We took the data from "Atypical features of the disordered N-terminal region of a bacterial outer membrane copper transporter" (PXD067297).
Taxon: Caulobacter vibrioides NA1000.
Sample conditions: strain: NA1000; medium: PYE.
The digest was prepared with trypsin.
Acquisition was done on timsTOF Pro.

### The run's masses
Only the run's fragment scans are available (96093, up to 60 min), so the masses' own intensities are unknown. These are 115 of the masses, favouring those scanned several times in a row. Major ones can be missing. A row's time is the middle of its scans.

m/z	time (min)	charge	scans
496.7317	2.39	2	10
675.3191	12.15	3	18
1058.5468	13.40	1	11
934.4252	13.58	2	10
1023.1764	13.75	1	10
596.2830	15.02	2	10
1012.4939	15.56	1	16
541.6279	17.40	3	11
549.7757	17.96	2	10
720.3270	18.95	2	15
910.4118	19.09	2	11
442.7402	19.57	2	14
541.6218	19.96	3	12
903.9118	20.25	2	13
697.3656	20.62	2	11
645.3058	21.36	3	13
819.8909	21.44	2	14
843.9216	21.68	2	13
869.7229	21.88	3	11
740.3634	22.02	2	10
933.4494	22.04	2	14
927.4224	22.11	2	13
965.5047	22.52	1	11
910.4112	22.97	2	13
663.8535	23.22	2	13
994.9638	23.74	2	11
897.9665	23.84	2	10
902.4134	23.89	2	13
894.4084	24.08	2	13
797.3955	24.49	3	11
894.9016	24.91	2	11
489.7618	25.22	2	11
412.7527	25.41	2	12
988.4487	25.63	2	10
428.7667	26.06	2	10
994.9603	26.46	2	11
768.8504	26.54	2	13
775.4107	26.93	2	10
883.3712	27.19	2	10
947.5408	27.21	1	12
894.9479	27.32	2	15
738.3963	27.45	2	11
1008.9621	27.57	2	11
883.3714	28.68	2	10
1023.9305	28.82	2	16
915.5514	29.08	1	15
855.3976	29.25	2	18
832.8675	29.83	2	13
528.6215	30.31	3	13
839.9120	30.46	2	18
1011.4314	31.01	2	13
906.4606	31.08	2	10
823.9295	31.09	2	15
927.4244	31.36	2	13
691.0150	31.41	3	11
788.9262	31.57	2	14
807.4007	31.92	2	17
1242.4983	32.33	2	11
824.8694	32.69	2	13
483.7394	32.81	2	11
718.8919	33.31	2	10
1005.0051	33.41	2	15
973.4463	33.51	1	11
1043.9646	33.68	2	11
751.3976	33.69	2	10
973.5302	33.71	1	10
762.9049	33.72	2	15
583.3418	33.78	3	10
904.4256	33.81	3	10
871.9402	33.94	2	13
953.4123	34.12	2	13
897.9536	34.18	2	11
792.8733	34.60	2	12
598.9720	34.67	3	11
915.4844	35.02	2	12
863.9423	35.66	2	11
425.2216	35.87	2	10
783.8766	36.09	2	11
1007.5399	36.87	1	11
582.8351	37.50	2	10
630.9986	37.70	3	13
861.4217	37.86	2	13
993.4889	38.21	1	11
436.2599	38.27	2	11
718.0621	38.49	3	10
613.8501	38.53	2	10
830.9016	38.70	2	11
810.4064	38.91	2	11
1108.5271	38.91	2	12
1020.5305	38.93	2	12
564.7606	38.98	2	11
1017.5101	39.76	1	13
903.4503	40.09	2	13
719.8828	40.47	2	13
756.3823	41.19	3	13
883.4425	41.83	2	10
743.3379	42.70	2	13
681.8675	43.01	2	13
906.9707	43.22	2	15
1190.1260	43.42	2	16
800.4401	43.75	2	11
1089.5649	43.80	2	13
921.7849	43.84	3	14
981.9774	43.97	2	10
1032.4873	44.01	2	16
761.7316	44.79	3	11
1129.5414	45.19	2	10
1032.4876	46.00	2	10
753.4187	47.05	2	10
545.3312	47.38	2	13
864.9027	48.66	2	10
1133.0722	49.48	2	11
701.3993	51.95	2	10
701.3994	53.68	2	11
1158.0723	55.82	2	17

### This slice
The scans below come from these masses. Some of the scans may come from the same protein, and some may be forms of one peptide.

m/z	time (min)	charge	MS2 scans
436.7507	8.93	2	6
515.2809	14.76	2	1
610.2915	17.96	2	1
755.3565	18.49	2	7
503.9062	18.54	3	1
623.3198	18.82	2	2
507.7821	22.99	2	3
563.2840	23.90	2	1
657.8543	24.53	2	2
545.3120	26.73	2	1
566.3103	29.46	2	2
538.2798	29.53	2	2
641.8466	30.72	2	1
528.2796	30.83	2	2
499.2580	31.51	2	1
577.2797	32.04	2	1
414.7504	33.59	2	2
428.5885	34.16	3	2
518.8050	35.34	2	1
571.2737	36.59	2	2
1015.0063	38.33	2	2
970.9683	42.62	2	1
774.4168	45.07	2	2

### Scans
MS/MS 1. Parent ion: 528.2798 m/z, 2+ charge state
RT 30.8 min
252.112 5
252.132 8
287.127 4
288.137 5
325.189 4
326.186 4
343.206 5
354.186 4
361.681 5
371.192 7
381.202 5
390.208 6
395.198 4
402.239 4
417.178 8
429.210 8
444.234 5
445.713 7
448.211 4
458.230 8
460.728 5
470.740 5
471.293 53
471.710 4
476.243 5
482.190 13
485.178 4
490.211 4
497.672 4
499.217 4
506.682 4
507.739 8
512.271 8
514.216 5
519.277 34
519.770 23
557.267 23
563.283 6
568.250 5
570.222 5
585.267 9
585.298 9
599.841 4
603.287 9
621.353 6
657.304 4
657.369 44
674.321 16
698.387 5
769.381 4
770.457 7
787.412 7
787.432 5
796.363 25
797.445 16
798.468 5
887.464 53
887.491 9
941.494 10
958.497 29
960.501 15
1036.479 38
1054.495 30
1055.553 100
ID: PATEWPNLK - confident
Ions assigned: 471.293 -> y4; 657.369 -> y5; 887.464 -> y7; 444.234 -> y7^2; 958.497 -> y8; 585.267 -> b5; 796.363 -> b7; 769.381 -> y6-17; 252.132 -> b3-18; 519.277 -> precursor-18^2; 519.770 -> precursor-17^2; 1055.553 -> precursor; 325.189 -> internal PNL; 417.178 -> internal TEW

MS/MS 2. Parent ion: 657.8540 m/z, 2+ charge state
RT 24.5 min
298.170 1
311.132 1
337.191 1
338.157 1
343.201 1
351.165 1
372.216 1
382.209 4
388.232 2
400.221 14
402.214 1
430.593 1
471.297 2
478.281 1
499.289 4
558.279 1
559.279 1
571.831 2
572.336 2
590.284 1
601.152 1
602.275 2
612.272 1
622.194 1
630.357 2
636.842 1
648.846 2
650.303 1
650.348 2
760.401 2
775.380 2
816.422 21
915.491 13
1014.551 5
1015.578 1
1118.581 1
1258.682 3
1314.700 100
ID: GDKVVGEIEGVGR - confident
Ions assigned: 388.232 -> y4; 630.357 -> y6; 816.422 -> y8; 915.491 -> y9; 1014.551 -> y10; 571.831 -> y11^2; 400.221 -> b4; 499.289 -> b5; 382.209 -> b4-18; 471.297 -> a5; 648.846 -> precursor-18^2; 1314.700 -> precursor; 572.336 -> y11^2 iso1

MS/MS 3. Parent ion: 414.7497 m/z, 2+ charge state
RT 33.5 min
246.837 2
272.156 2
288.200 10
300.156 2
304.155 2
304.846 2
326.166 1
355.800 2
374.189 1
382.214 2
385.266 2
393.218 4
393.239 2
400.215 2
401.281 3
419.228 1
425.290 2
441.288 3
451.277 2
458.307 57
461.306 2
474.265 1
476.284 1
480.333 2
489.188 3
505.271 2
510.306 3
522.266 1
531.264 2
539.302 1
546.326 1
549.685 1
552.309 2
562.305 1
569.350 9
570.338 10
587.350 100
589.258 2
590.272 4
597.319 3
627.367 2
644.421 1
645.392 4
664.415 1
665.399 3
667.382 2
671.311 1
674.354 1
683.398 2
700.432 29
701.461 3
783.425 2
ID: GALEGLIR - confident
Ions assigned: 288.200 -> y2; 401.281 -> y3; 458.307 -> y4; 587.350 -> y5; 700.432 -> y6; 441.288 -> y4-17; 683.398 -> y6-17; 300.156 -> internal LEG

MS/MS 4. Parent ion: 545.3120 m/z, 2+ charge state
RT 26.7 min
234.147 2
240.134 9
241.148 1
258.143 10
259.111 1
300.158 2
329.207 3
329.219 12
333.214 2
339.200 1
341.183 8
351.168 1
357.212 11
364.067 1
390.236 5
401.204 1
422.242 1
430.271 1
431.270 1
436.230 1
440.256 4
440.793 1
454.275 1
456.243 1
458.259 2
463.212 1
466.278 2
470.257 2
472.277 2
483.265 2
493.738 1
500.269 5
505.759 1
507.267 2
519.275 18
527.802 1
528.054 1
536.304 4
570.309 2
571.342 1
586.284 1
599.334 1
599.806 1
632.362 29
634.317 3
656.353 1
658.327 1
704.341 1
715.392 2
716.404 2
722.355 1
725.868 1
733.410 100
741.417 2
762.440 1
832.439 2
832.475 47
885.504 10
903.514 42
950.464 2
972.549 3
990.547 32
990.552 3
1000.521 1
ID: VSAVTLEGVSK - confident
Ions assigned: 234.147 -> y2; 333.214 -> y3; 390.236 -> y4; 519.275 -> y5; 632.362 -> y6; 733.410 -> y7; 832.475 -> y8; 903.514 -> y9; 990.547 -> y10; 258.143 -> b3; 357.212 -> b4; 458.259 -> b5; 571.342 -> b6; 715.392 -> y7-18; 885.504 -> y9-18; 972.549 -> y10-18; 240.134 -> b3-18; 339.200 -> b4-18; 440.256 -> b5-18; 329.219 -> a4; 536.304 -> precursor-18^2; 300.158 -> internal LEG; 401.204 -> internal TLEG

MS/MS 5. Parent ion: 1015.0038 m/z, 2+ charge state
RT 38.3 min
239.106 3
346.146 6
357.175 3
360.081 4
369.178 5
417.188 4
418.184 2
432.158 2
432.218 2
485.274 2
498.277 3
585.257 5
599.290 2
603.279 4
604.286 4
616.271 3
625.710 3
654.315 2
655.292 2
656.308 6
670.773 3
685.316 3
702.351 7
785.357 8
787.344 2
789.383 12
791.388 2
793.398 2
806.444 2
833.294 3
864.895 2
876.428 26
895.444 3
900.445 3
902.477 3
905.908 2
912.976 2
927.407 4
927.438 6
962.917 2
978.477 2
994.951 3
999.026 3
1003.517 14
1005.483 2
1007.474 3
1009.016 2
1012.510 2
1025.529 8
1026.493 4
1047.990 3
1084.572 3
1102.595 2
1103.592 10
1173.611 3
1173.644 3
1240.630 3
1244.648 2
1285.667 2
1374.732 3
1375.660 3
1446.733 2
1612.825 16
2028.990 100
ID: VMDAPAAEAAVTLSVNGQER - confident
Ions assigned: 432.218 -> y3; 603.279 -> y5; 702.351 -> y6; 789.383 -> y7; 902.477 -> y8; 1003.517 -> y9; 1102.595 -> y10; 1173.611 -> y11; 1244.648 -> y12; 1612.825 -> y16; 346.146 -> b3; 417.188 -> b4; 656.308 -> b7; 785.357 -> b8; 927.438 -> b10; 1026.493 -> b11; 1240.630 -> b13; 685.316 -> y6-17; 1084.572 -> y10-18; 2028.990 -> precursor; 369.178 -> internal PAAE

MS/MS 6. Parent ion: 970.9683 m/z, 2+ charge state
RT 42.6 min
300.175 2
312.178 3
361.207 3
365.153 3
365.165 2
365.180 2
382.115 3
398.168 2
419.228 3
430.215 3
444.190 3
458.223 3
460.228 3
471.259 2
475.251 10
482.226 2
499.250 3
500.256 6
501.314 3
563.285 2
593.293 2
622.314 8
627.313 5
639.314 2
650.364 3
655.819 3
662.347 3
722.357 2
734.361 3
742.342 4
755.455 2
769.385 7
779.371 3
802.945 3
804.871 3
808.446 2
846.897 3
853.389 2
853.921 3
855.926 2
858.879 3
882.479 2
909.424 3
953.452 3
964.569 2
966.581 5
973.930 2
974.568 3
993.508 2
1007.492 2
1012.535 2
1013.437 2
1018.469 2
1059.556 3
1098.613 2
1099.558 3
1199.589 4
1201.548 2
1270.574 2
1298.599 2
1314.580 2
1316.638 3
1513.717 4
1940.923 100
ID: LGQEAQDTSELFFNDVK - confident
Ions assigned: 361.207 -> y3; 475.251 -> y4; 622.314 -> y5; 769.385 -> y6; 882.479 -> y7; 1199.589 -> y10; 1513.717 -> y13; 499.250 -> b5; 627.313 -> b6; 742.342 -> b7; 458.223 -> y4-17; 993.508 -> y8-18; 482.226 -> b5-17; 471.259 -> a5; 1940.923 -> precursor

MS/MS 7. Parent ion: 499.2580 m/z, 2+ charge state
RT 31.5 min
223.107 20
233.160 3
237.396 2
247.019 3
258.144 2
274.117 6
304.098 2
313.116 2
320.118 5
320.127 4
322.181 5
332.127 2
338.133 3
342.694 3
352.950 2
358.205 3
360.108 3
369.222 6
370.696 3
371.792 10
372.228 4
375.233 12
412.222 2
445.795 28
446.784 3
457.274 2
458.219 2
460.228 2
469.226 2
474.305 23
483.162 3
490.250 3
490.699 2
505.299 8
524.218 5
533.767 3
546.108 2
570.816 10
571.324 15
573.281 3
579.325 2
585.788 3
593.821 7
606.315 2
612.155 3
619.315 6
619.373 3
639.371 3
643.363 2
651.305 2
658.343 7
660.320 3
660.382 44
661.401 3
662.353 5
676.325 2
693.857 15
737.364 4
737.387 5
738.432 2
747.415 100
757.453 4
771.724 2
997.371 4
ID: SYSWVTVR - confident
Ions assigned: 375.233 -> y3; 474.305 -> y4; 660.382 -> y5; 747.415 -> y6; 338.133 -> b3; 524.218 -> b4; 358.205 -> y3-17; 457.274 -> y4-17; 643.363 -> y5-17; 322.181 -> y5-17^2; 320.127 -> b3-18; 223.107 -> a2; 490.250 -> precursor-18^2; 274.117 -> internal SW

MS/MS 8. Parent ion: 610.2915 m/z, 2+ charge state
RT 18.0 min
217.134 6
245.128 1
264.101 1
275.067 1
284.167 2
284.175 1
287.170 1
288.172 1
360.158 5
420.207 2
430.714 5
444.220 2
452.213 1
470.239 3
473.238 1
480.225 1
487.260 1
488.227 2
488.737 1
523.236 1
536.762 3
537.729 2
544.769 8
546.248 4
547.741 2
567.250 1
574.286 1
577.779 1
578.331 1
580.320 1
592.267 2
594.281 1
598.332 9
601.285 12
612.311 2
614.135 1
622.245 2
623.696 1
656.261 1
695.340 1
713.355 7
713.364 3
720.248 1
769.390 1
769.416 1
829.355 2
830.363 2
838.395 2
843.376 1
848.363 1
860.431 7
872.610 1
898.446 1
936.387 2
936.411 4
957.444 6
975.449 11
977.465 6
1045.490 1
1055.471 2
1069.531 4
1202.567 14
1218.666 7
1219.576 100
ID: MLDFDKGEHK - confident
Ions assigned: 284.175 -> y2; 470.239 -> y4; 598.332 -> y5; 713.355 -> y6; 860.431 -> y7; 430.714 -> y7^2; 975.449 -> y8; 488.227 -> y8^2; 544.769 -> y9^2; 245.128 -> b2; 360.158 -> b3; 622.245 -> b5; 936.411 -> b8; 580.320 -> y5-18; 695.340 -> y6-18; 957.444 -> y8-18; 1055.471 -> b9-18; 217.134 -> a2; 601.285 -> precursor-18^2; 1219.576 -> precursor

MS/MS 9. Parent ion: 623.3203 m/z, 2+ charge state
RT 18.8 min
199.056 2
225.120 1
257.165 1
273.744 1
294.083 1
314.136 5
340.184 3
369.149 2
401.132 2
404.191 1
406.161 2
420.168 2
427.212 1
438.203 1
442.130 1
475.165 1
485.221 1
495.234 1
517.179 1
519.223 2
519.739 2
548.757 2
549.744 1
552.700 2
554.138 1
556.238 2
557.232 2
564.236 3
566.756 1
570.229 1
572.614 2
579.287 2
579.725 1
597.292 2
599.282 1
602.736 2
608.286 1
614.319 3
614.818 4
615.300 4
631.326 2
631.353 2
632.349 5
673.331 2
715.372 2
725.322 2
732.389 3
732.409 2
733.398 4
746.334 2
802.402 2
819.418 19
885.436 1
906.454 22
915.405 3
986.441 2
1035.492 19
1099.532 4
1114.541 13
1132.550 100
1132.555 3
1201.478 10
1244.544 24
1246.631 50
ID: LPESSTGQDALK - confident
Ions assigned: 732.389 -> y7; 819.418 -> y8; 906.454 -> y9; 1035.492 -> y10; 1132.550 -> y11; 340.184 -> b3; 427.212 -> b4; 615.300 -> b6; 915.405 -> b9; 986.441 -> b10; 1099.532 -> b11; 715.372 -> y7-17; 802.402 -> y8-17; 1114.541 -> y11-18; 597.292 -> b6-18; 614.319 -> precursor-18^2; 314.136 -> internal PES; 614.818 -> precursor-18^2 iso1

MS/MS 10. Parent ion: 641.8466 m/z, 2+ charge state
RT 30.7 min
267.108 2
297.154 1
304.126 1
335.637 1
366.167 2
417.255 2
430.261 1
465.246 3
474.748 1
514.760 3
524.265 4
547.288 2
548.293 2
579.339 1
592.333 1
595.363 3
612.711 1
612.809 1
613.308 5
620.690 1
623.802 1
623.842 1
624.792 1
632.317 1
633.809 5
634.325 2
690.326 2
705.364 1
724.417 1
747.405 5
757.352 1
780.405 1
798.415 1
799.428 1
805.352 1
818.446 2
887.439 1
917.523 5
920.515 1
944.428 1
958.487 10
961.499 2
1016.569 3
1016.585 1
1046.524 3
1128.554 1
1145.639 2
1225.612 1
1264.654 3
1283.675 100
ID: HEVVLMEQLGK - probable
Ions assigned: 705.364 -> y6; 818.446 -> y7; 917.523 -> y8; 1016.585 -> y9; 1145.639 -> y10; 267.108 -> b2; 465.246 -> b4

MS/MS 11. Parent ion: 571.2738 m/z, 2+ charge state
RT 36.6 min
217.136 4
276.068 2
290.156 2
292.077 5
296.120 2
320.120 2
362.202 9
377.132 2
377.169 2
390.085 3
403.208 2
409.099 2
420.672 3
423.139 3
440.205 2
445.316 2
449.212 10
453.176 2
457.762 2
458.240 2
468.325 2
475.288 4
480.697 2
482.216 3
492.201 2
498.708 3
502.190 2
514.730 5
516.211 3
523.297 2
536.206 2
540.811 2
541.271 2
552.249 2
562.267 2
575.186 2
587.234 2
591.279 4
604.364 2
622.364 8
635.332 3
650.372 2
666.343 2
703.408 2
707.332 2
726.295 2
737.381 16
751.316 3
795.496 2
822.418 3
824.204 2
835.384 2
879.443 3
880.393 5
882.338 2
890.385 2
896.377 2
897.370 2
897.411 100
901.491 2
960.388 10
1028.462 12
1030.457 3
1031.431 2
ID: LMC(+57.02)DFLSGAK - confident
Ions assigned: 362.202 -> y4; 475.288 -> y5; 622.364 -> y6; 737.381 -> y7; 897.411 -> y8; 449.212 -> y8^2; 1028.462 -> y9; 514.730 -> y9^2; 880.393 -> y8-17; 440.205 -> y8-18^2; 217.136 -> a2; 377.169 -> a3; 562.267 -> precursor-18^2; 292.077 -> internal MC(+57.02)

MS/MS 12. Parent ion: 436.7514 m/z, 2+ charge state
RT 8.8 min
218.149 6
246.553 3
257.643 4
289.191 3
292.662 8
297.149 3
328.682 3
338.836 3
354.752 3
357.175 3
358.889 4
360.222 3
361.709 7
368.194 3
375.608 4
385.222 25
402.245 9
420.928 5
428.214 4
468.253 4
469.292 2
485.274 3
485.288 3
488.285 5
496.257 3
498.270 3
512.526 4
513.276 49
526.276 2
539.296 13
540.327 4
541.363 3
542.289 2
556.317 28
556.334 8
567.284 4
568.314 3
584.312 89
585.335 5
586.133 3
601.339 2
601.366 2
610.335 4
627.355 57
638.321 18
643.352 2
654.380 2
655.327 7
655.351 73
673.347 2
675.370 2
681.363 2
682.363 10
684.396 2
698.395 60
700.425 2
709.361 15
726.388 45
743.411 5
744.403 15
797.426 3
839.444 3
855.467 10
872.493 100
ID: RDLQAAAK - confident
Ions assigned: 218.149 -> y2; 289.191 -> y3; 360.222 -> y4; 488.285 -> y5; 601.366 -> y6; 385.222 -> b3; 513.276 -> b4; 584.312 -> b5; 292.662 -> b5^2; 655.351 -> b6; 726.388 -> b7; 698.395 -> y7-18; 368.194 -> b3-17; 496.257 -> b4-17; 567.284 -> b5-17; 638.321 -> b6-17; 709.361 -> b7-17; 556.317 -> a5; 627.355 -> a6; 872.493 -> precursor; 357.175 -> internal DLQ; 428.214 -> internal DLQA

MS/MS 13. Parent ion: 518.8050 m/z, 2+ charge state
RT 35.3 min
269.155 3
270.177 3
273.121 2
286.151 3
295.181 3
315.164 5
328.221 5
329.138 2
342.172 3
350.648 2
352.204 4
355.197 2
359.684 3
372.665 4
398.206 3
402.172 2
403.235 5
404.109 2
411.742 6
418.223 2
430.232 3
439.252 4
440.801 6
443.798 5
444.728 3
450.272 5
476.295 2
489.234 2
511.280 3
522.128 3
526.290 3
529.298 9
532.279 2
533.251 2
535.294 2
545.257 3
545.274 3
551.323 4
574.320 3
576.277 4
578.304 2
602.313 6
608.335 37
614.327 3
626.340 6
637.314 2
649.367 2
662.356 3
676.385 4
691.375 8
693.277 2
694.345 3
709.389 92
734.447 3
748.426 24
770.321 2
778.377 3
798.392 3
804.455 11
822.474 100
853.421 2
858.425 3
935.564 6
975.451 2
ID: TLITGTGVFK - confident
Ions assigned: 450.272 -> y4; 551.323 -> y5; 608.335 -> y6; 709.389 -> y7; 355.197 -> y7^2; 822.474 -> y8; 411.742 -> y8^2; 935.564 -> y9; 328.221 -> b3; 691.375 -> y7-18; 804.455 -> y8-18; 626.340 -> b7-18; 315.164 -> internal GTGV

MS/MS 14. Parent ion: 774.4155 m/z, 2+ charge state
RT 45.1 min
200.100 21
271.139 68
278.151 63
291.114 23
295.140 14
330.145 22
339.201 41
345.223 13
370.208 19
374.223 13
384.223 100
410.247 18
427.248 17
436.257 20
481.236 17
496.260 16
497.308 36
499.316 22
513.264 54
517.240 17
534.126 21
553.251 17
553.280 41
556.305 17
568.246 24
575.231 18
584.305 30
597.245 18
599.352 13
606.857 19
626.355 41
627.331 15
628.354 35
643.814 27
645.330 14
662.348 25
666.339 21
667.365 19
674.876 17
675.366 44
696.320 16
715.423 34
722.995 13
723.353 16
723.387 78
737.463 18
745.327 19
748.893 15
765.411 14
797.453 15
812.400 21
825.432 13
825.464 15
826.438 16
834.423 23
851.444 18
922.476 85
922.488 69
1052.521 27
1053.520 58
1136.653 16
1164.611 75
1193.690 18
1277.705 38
ID: AQALLEAQGLGFAMK - confident
Ions assigned: 278.151 -> y2; 496.260 -> y4; 553.280 -> y5; 723.387 -> y7; 851.444 -> y8; 922.476 -> y9; 1164.611 -> y11; 1277.705 -> y12; 674.876 -> y13^2; 200.100 -> b2; 271.139 -> b3; 384.223 -> b4; 497.308 -> b5; 626.355 -> b6; 825.432 -> b8; 834.423 -> y8-17; 797.453 -> a8; 765.411 -> precursor-18^2; 370.208 -> internal AQGL

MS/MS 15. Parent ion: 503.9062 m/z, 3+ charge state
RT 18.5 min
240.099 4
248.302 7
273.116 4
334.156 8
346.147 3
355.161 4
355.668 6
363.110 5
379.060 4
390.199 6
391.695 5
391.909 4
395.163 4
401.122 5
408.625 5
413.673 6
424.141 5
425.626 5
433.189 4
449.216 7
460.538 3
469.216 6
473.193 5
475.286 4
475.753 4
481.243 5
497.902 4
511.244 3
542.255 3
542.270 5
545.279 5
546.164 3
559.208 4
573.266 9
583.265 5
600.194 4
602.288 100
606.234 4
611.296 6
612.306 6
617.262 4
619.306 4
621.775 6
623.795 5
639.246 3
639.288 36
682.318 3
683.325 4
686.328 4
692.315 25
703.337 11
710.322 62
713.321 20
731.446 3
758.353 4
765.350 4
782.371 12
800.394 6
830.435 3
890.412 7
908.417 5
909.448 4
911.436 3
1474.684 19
ID: HPEAGFAPTPGSADR - probable
Ions assigned: 602.288 -> y6; 703.337 -> y7; 800.394 -> y8; 639.288 -> b6; 710.322 -> b7; 355.668 -> b7^2; 908.417 -> b9; 273.116 -> y2-17; 782.371 -> y8-18; 391.695 -> y8-18^2; 346.147 -> b3-18; 692.315 -> b7-18; 890.412 -> b9-18; 611.296 -> a6; 497.902 -> precursor-18^3; 355.161 -> internal PEAG; 573.266 -> internal PEAGFA

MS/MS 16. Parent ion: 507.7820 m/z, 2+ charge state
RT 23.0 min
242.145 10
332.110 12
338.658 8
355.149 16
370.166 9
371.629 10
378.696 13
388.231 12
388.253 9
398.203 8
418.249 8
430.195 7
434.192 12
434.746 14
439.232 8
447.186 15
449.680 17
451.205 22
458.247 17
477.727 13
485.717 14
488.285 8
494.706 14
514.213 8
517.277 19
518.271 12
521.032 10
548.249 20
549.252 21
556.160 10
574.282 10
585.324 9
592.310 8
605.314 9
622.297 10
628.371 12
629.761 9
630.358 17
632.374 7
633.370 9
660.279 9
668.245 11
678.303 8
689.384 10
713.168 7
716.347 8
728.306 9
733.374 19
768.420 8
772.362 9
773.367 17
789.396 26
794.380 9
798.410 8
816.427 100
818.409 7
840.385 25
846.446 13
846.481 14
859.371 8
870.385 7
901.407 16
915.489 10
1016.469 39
Against scan 2, this peptide measures about 300.14 Da lighter. Recurring here: scan 2's y4, y6, y8 and y9.
ID: VVGEIEGVGR - confident
Ions assigned: 388.231 -> y4; 517.277 -> y5; 630.358 -> y6; 816.427 -> y8; 915.489 -> y9; 458.247 -> y9^2; 798.410 -> y8-18

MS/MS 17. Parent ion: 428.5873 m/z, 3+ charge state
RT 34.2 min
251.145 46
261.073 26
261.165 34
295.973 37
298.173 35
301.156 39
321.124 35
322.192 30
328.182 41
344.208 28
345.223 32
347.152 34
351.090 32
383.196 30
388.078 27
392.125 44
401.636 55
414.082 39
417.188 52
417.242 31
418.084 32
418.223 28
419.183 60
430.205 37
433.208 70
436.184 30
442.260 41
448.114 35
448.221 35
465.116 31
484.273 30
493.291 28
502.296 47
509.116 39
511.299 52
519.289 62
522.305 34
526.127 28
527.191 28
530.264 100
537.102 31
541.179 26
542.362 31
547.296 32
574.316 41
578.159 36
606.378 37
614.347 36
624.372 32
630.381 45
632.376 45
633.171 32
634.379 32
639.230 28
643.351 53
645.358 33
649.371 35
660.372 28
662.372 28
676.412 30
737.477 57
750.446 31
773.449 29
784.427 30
ID: KGFDVLIHAVGK - probable
Ions assigned: 511.299 -> y5; 624.372 -> y6; 737.477 -> y7; 448.221 -> b4; 547.296 -> b5; 660.372 -> b6; 773.449 -> b7; 430.205 -> b4-18; 530.264 -> b5-17; 643.351 -> b6-17; 519.289 -> a5; 632.376 -> a6

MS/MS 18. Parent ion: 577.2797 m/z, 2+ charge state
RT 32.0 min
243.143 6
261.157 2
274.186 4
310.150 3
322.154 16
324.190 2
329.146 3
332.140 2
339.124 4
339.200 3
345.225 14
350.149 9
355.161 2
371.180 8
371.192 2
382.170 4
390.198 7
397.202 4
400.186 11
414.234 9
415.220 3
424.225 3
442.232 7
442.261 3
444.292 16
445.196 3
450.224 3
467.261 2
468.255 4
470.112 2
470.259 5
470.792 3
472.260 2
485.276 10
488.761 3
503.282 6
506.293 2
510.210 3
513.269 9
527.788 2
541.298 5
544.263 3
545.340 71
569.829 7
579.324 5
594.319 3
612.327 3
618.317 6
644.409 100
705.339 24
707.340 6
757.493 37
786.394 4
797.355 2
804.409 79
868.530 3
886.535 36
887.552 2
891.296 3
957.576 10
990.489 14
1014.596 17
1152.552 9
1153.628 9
ID: YWVSDLENK - confident
Ions assigned: 261.157 -> y2; 390.198 -> y3; 503.282 -> y4; 705.339 -> y6; 804.409 -> y7; 990.489 -> y8; 350.149 -> b2; 485.276 -> y4-18; 243.143 -> y4-18^2; 786.394 -> y7-18; 332.140 -> b2-18; 322.154 -> a2; 415.220 -> internal VSDL; 445.196 -> internal SDLE

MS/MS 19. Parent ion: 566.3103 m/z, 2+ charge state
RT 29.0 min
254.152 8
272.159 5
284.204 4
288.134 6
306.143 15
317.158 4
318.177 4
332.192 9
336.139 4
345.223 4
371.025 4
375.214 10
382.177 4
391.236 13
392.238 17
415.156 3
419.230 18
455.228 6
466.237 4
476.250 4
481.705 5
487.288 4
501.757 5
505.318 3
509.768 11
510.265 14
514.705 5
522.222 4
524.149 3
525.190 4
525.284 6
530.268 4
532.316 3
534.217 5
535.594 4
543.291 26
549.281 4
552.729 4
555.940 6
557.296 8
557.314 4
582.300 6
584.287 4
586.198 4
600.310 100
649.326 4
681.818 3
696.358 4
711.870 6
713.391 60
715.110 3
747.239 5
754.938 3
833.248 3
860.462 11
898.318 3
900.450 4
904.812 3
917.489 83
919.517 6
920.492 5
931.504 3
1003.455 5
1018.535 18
ID: ITGFLGPNGAGK - confident
Ions assigned: 332.192 -> y4; 543.291 -> y6; 600.310 -> y7; 713.391 -> y8; 860.462 -> y9; 917.489 -> y10; 1018.535 -> y11; 509.768 -> y11^2; 272.159 -> b3; 419.230 -> b4; 532.316 -> b5; 696.358 -> y8-17; 900.450 -> y10-17; 254.152 -> b3-18; 391.236 -> a4; 557.314 -> precursor-18^2; 288.134 -> internal TGF-18; 306.143 -> internal TGF; 510.265 -> y11^2 iso1

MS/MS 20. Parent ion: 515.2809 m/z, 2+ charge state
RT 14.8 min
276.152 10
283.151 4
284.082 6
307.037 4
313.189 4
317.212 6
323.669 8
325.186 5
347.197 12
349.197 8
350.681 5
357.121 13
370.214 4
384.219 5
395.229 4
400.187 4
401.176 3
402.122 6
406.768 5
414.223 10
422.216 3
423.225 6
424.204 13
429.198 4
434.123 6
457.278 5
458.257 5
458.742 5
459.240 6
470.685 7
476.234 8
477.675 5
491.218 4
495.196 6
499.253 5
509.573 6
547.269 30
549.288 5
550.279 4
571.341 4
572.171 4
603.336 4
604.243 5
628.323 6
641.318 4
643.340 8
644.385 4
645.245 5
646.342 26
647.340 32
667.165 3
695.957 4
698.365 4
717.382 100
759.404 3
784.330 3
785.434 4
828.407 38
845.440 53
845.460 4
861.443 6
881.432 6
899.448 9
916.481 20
ID: IAQAVAEAEK - confident
Ions assigned: 276.152 -> y2; 347.197 -> y3; 476.234 -> y4; 547.269 -> y5; 646.342 -> y6; 323.669 -> y6^2; 717.382 -> y7; 845.440 -> y8; 423.225 -> y8^2; 916.481 -> y9; 458.742 -> y9^2; 313.189 -> b3; 384.219 -> b4; 628.323 -> y6-18; 350.681 -> y7-17^2; 828.407 -> y8-17; 414.223 -> y8-18^2; 899.448 -> y9-17; 459.240 -> y9^2 iso1

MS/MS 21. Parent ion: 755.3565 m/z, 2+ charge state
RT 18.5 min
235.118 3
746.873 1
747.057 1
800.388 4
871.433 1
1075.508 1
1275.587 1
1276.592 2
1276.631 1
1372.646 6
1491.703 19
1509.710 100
ID: HPEAGFAPTPGSADR - probable
Ions assigned: 800.388 -> y8; 871.433 -> y9; 1075.508 -> y11; 1275.587 -> y13; 1372.646 -> y14; 235.118 -> b2; 1509.710 -> precursor; 1276.592 -> y13 iso1

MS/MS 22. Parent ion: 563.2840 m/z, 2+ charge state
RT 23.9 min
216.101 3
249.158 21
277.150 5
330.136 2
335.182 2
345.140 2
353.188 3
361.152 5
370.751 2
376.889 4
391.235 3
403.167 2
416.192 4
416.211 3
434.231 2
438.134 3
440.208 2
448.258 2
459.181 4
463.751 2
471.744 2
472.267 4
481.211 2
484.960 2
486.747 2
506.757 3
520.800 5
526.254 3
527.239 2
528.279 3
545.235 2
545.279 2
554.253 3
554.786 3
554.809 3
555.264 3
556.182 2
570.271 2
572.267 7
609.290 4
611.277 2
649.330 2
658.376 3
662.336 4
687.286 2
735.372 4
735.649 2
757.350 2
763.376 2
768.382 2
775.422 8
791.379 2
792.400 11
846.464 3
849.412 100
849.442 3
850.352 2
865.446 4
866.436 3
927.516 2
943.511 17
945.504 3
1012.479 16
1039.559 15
ID: IYGGTNEIMK - confident
Ions assigned: 391.235 -> y3; 735.372 -> y6; 792.400 -> y7; 849.412 -> y8; 1012.479 -> y9; 277.150 -> b2; 416.211 -> y8-18^2; 249.158 -> a2; 345.140 -> internal TNE

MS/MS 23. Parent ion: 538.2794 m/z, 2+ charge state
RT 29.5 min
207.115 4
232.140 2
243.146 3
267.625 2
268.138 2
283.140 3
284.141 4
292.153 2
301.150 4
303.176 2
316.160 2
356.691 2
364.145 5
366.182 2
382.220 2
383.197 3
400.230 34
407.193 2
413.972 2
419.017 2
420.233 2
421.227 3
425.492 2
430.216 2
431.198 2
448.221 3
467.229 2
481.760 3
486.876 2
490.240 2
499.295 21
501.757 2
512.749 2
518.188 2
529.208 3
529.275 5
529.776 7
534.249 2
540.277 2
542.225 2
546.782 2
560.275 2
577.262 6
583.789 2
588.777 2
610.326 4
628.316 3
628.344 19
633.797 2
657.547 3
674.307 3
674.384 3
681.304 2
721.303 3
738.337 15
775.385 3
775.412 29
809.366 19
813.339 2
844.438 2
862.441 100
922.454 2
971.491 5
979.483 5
ID: NVSFEVPAGR - confident
Ions assigned: 232.140 -> y2; 303.176 -> y3; 400.230 -> y4; 499.295 -> y5; 628.344 -> y6; 775.412 -> y7; 862.441 -> y8; 301.150 -> b3; 448.221 -> b4; 577.262 -> b5; 382.220 -> y4-18; 383.197 -> y4-17; 610.326 -> y6-18; 844.438 -> y8-18; 283.140 -> b3-18; 430.216 -> b4-18; 431.198 -> b4-17; 529.275 -> precursor-18^2; 529.776 -> precursor-17^2

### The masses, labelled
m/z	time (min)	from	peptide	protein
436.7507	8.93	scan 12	RDLQAAAK	Fumarylpyruvate hydrolase (A0A0H3CE09)
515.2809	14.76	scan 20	IAQAVAEAEK	Repair PSII-family membrane protein (A0A0H3CFA7)
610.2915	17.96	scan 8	MLDFDKGEHK	Glutathione S-transferase (A0A0H3C8D0)
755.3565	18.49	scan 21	HPEAGFAPTPGSADR	Glutathione S-transferase (A0A0H3C8D0)
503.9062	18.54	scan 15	HPEAGFAPTPGSADR	Glutathione S-transferase (A0A0H3C8D0)
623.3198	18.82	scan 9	LPESSTGQDALK	ABC transporter ATP-binding protein (A0A0H3CC83)
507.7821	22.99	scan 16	VVGEIEGVGR	Fumarylpyruvate hydrolase (A0A0H3CE09)
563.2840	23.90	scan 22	IYGGTNEIMK	Acyl-[acyl-carrier-protein] dehydrogenase MbtN (A0A0H3C2N9)
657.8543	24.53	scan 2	GDKVVGEIEGVGR	Fumarylpyruvate hydrolase (A0A0H3CE09)
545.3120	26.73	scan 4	VSAVTLEGVSK	ABC transporter ATP-binding protein (A0A0H3CC83)
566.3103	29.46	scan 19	ITGFLGPNGAGK	ABC transporter ATP-binding protein (A0A0H3CC83)
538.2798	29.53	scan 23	NVSFEVPAGR	ABC transporter ATP-binding protein (A0A0H3CC83)
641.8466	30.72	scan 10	HEVVLMEQLGK	Acyl-[acyl-carrier-protein] dehydrogenase MbtN (A0A0H3C2N9)
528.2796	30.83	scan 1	PATEWPNLK	Glutathione S-transferase (A0A0H3C8D0)
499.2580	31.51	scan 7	SYSWVTVR	Thioesterase superfamily protein (A0A0H3CBJ3)
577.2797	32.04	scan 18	YWVSDLENK	Acyl-[acyl-carrier-protein] dehydrogenase MbtN (A0A0H3C2N9)
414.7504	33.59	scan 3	GALEGLIR	Glycosyltransferase (A0A0H3CEG8)
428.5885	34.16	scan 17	KGFDVLIHAVGK	Glycosyltransferase (A0A0H3CEG8)
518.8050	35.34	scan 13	TLITGTGVFK	Thioesterase superfamily protein (A0A0H3CBJ3)
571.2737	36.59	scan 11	LMC(+57.02)DFLSGAK	Thioesterase superfamily protein (A0A0H3CBJ3)
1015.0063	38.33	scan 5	VMDAPAAEAAVTLSVNGQER	Fumarylpyruvate hydrolase (A0A0H3CE09)
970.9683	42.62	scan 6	LGQEAQDTSELFFNDVK	Acyl-[acyl-carrier-protein] dehydrogenase MbtN (A0A0H3C2N9)
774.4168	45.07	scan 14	AQALLEAQGLGFAMK	ABC transporter ATP-binding protein (A0A0H3CC83)

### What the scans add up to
- Scans 1, 8, 15 and 21: 3 peptides of Glutathione S-transferase (CCNA_01602, A0A0H3C8D0). These scans cover residues 31-40, 77-91 and 177-185 of its 212 residues.
- Scans 2, 5, 12 and 16: 4 peptides of Fumarylpyruvate hydrolase (CCNA_03682, A0A0H3CE09). These scans cover residues 114-121, 144-163 and 208-220 of its 226 residues.
- Scans 3 and 17: 2 peptides of Glycosyltransferase (CCNA_03277, A0A0H3CEG8). These scans cover residues 183-194 and 214-221 of its 349 residues.
- Scans 4, 9, 14, 19 and 23: 5 peptides of ABC transporter ATP-binding protein (CCNA_03408, A0A0H3CC83). These scans cover residues 2-12, 22-43, 113-127 and 263-274 of its 305 residues.
- Scans 6, 10, 18 and 22: 4 peptides of Acyl-[acyl-carrier-protein] dehydrogenase MbtN (CCNA_00077, A0A0H3C2N9). These scans cover residues 77-87, 215-231, 335-343 and 375-384 of its 391 residues.
- Scans 7, 11 and 13: 3 peptides of Thioesterase superfamily protein (CCNA_03418, A0A0H3CBJ3). These scans cover residues 82-99 and 130-139 of its 157 residues.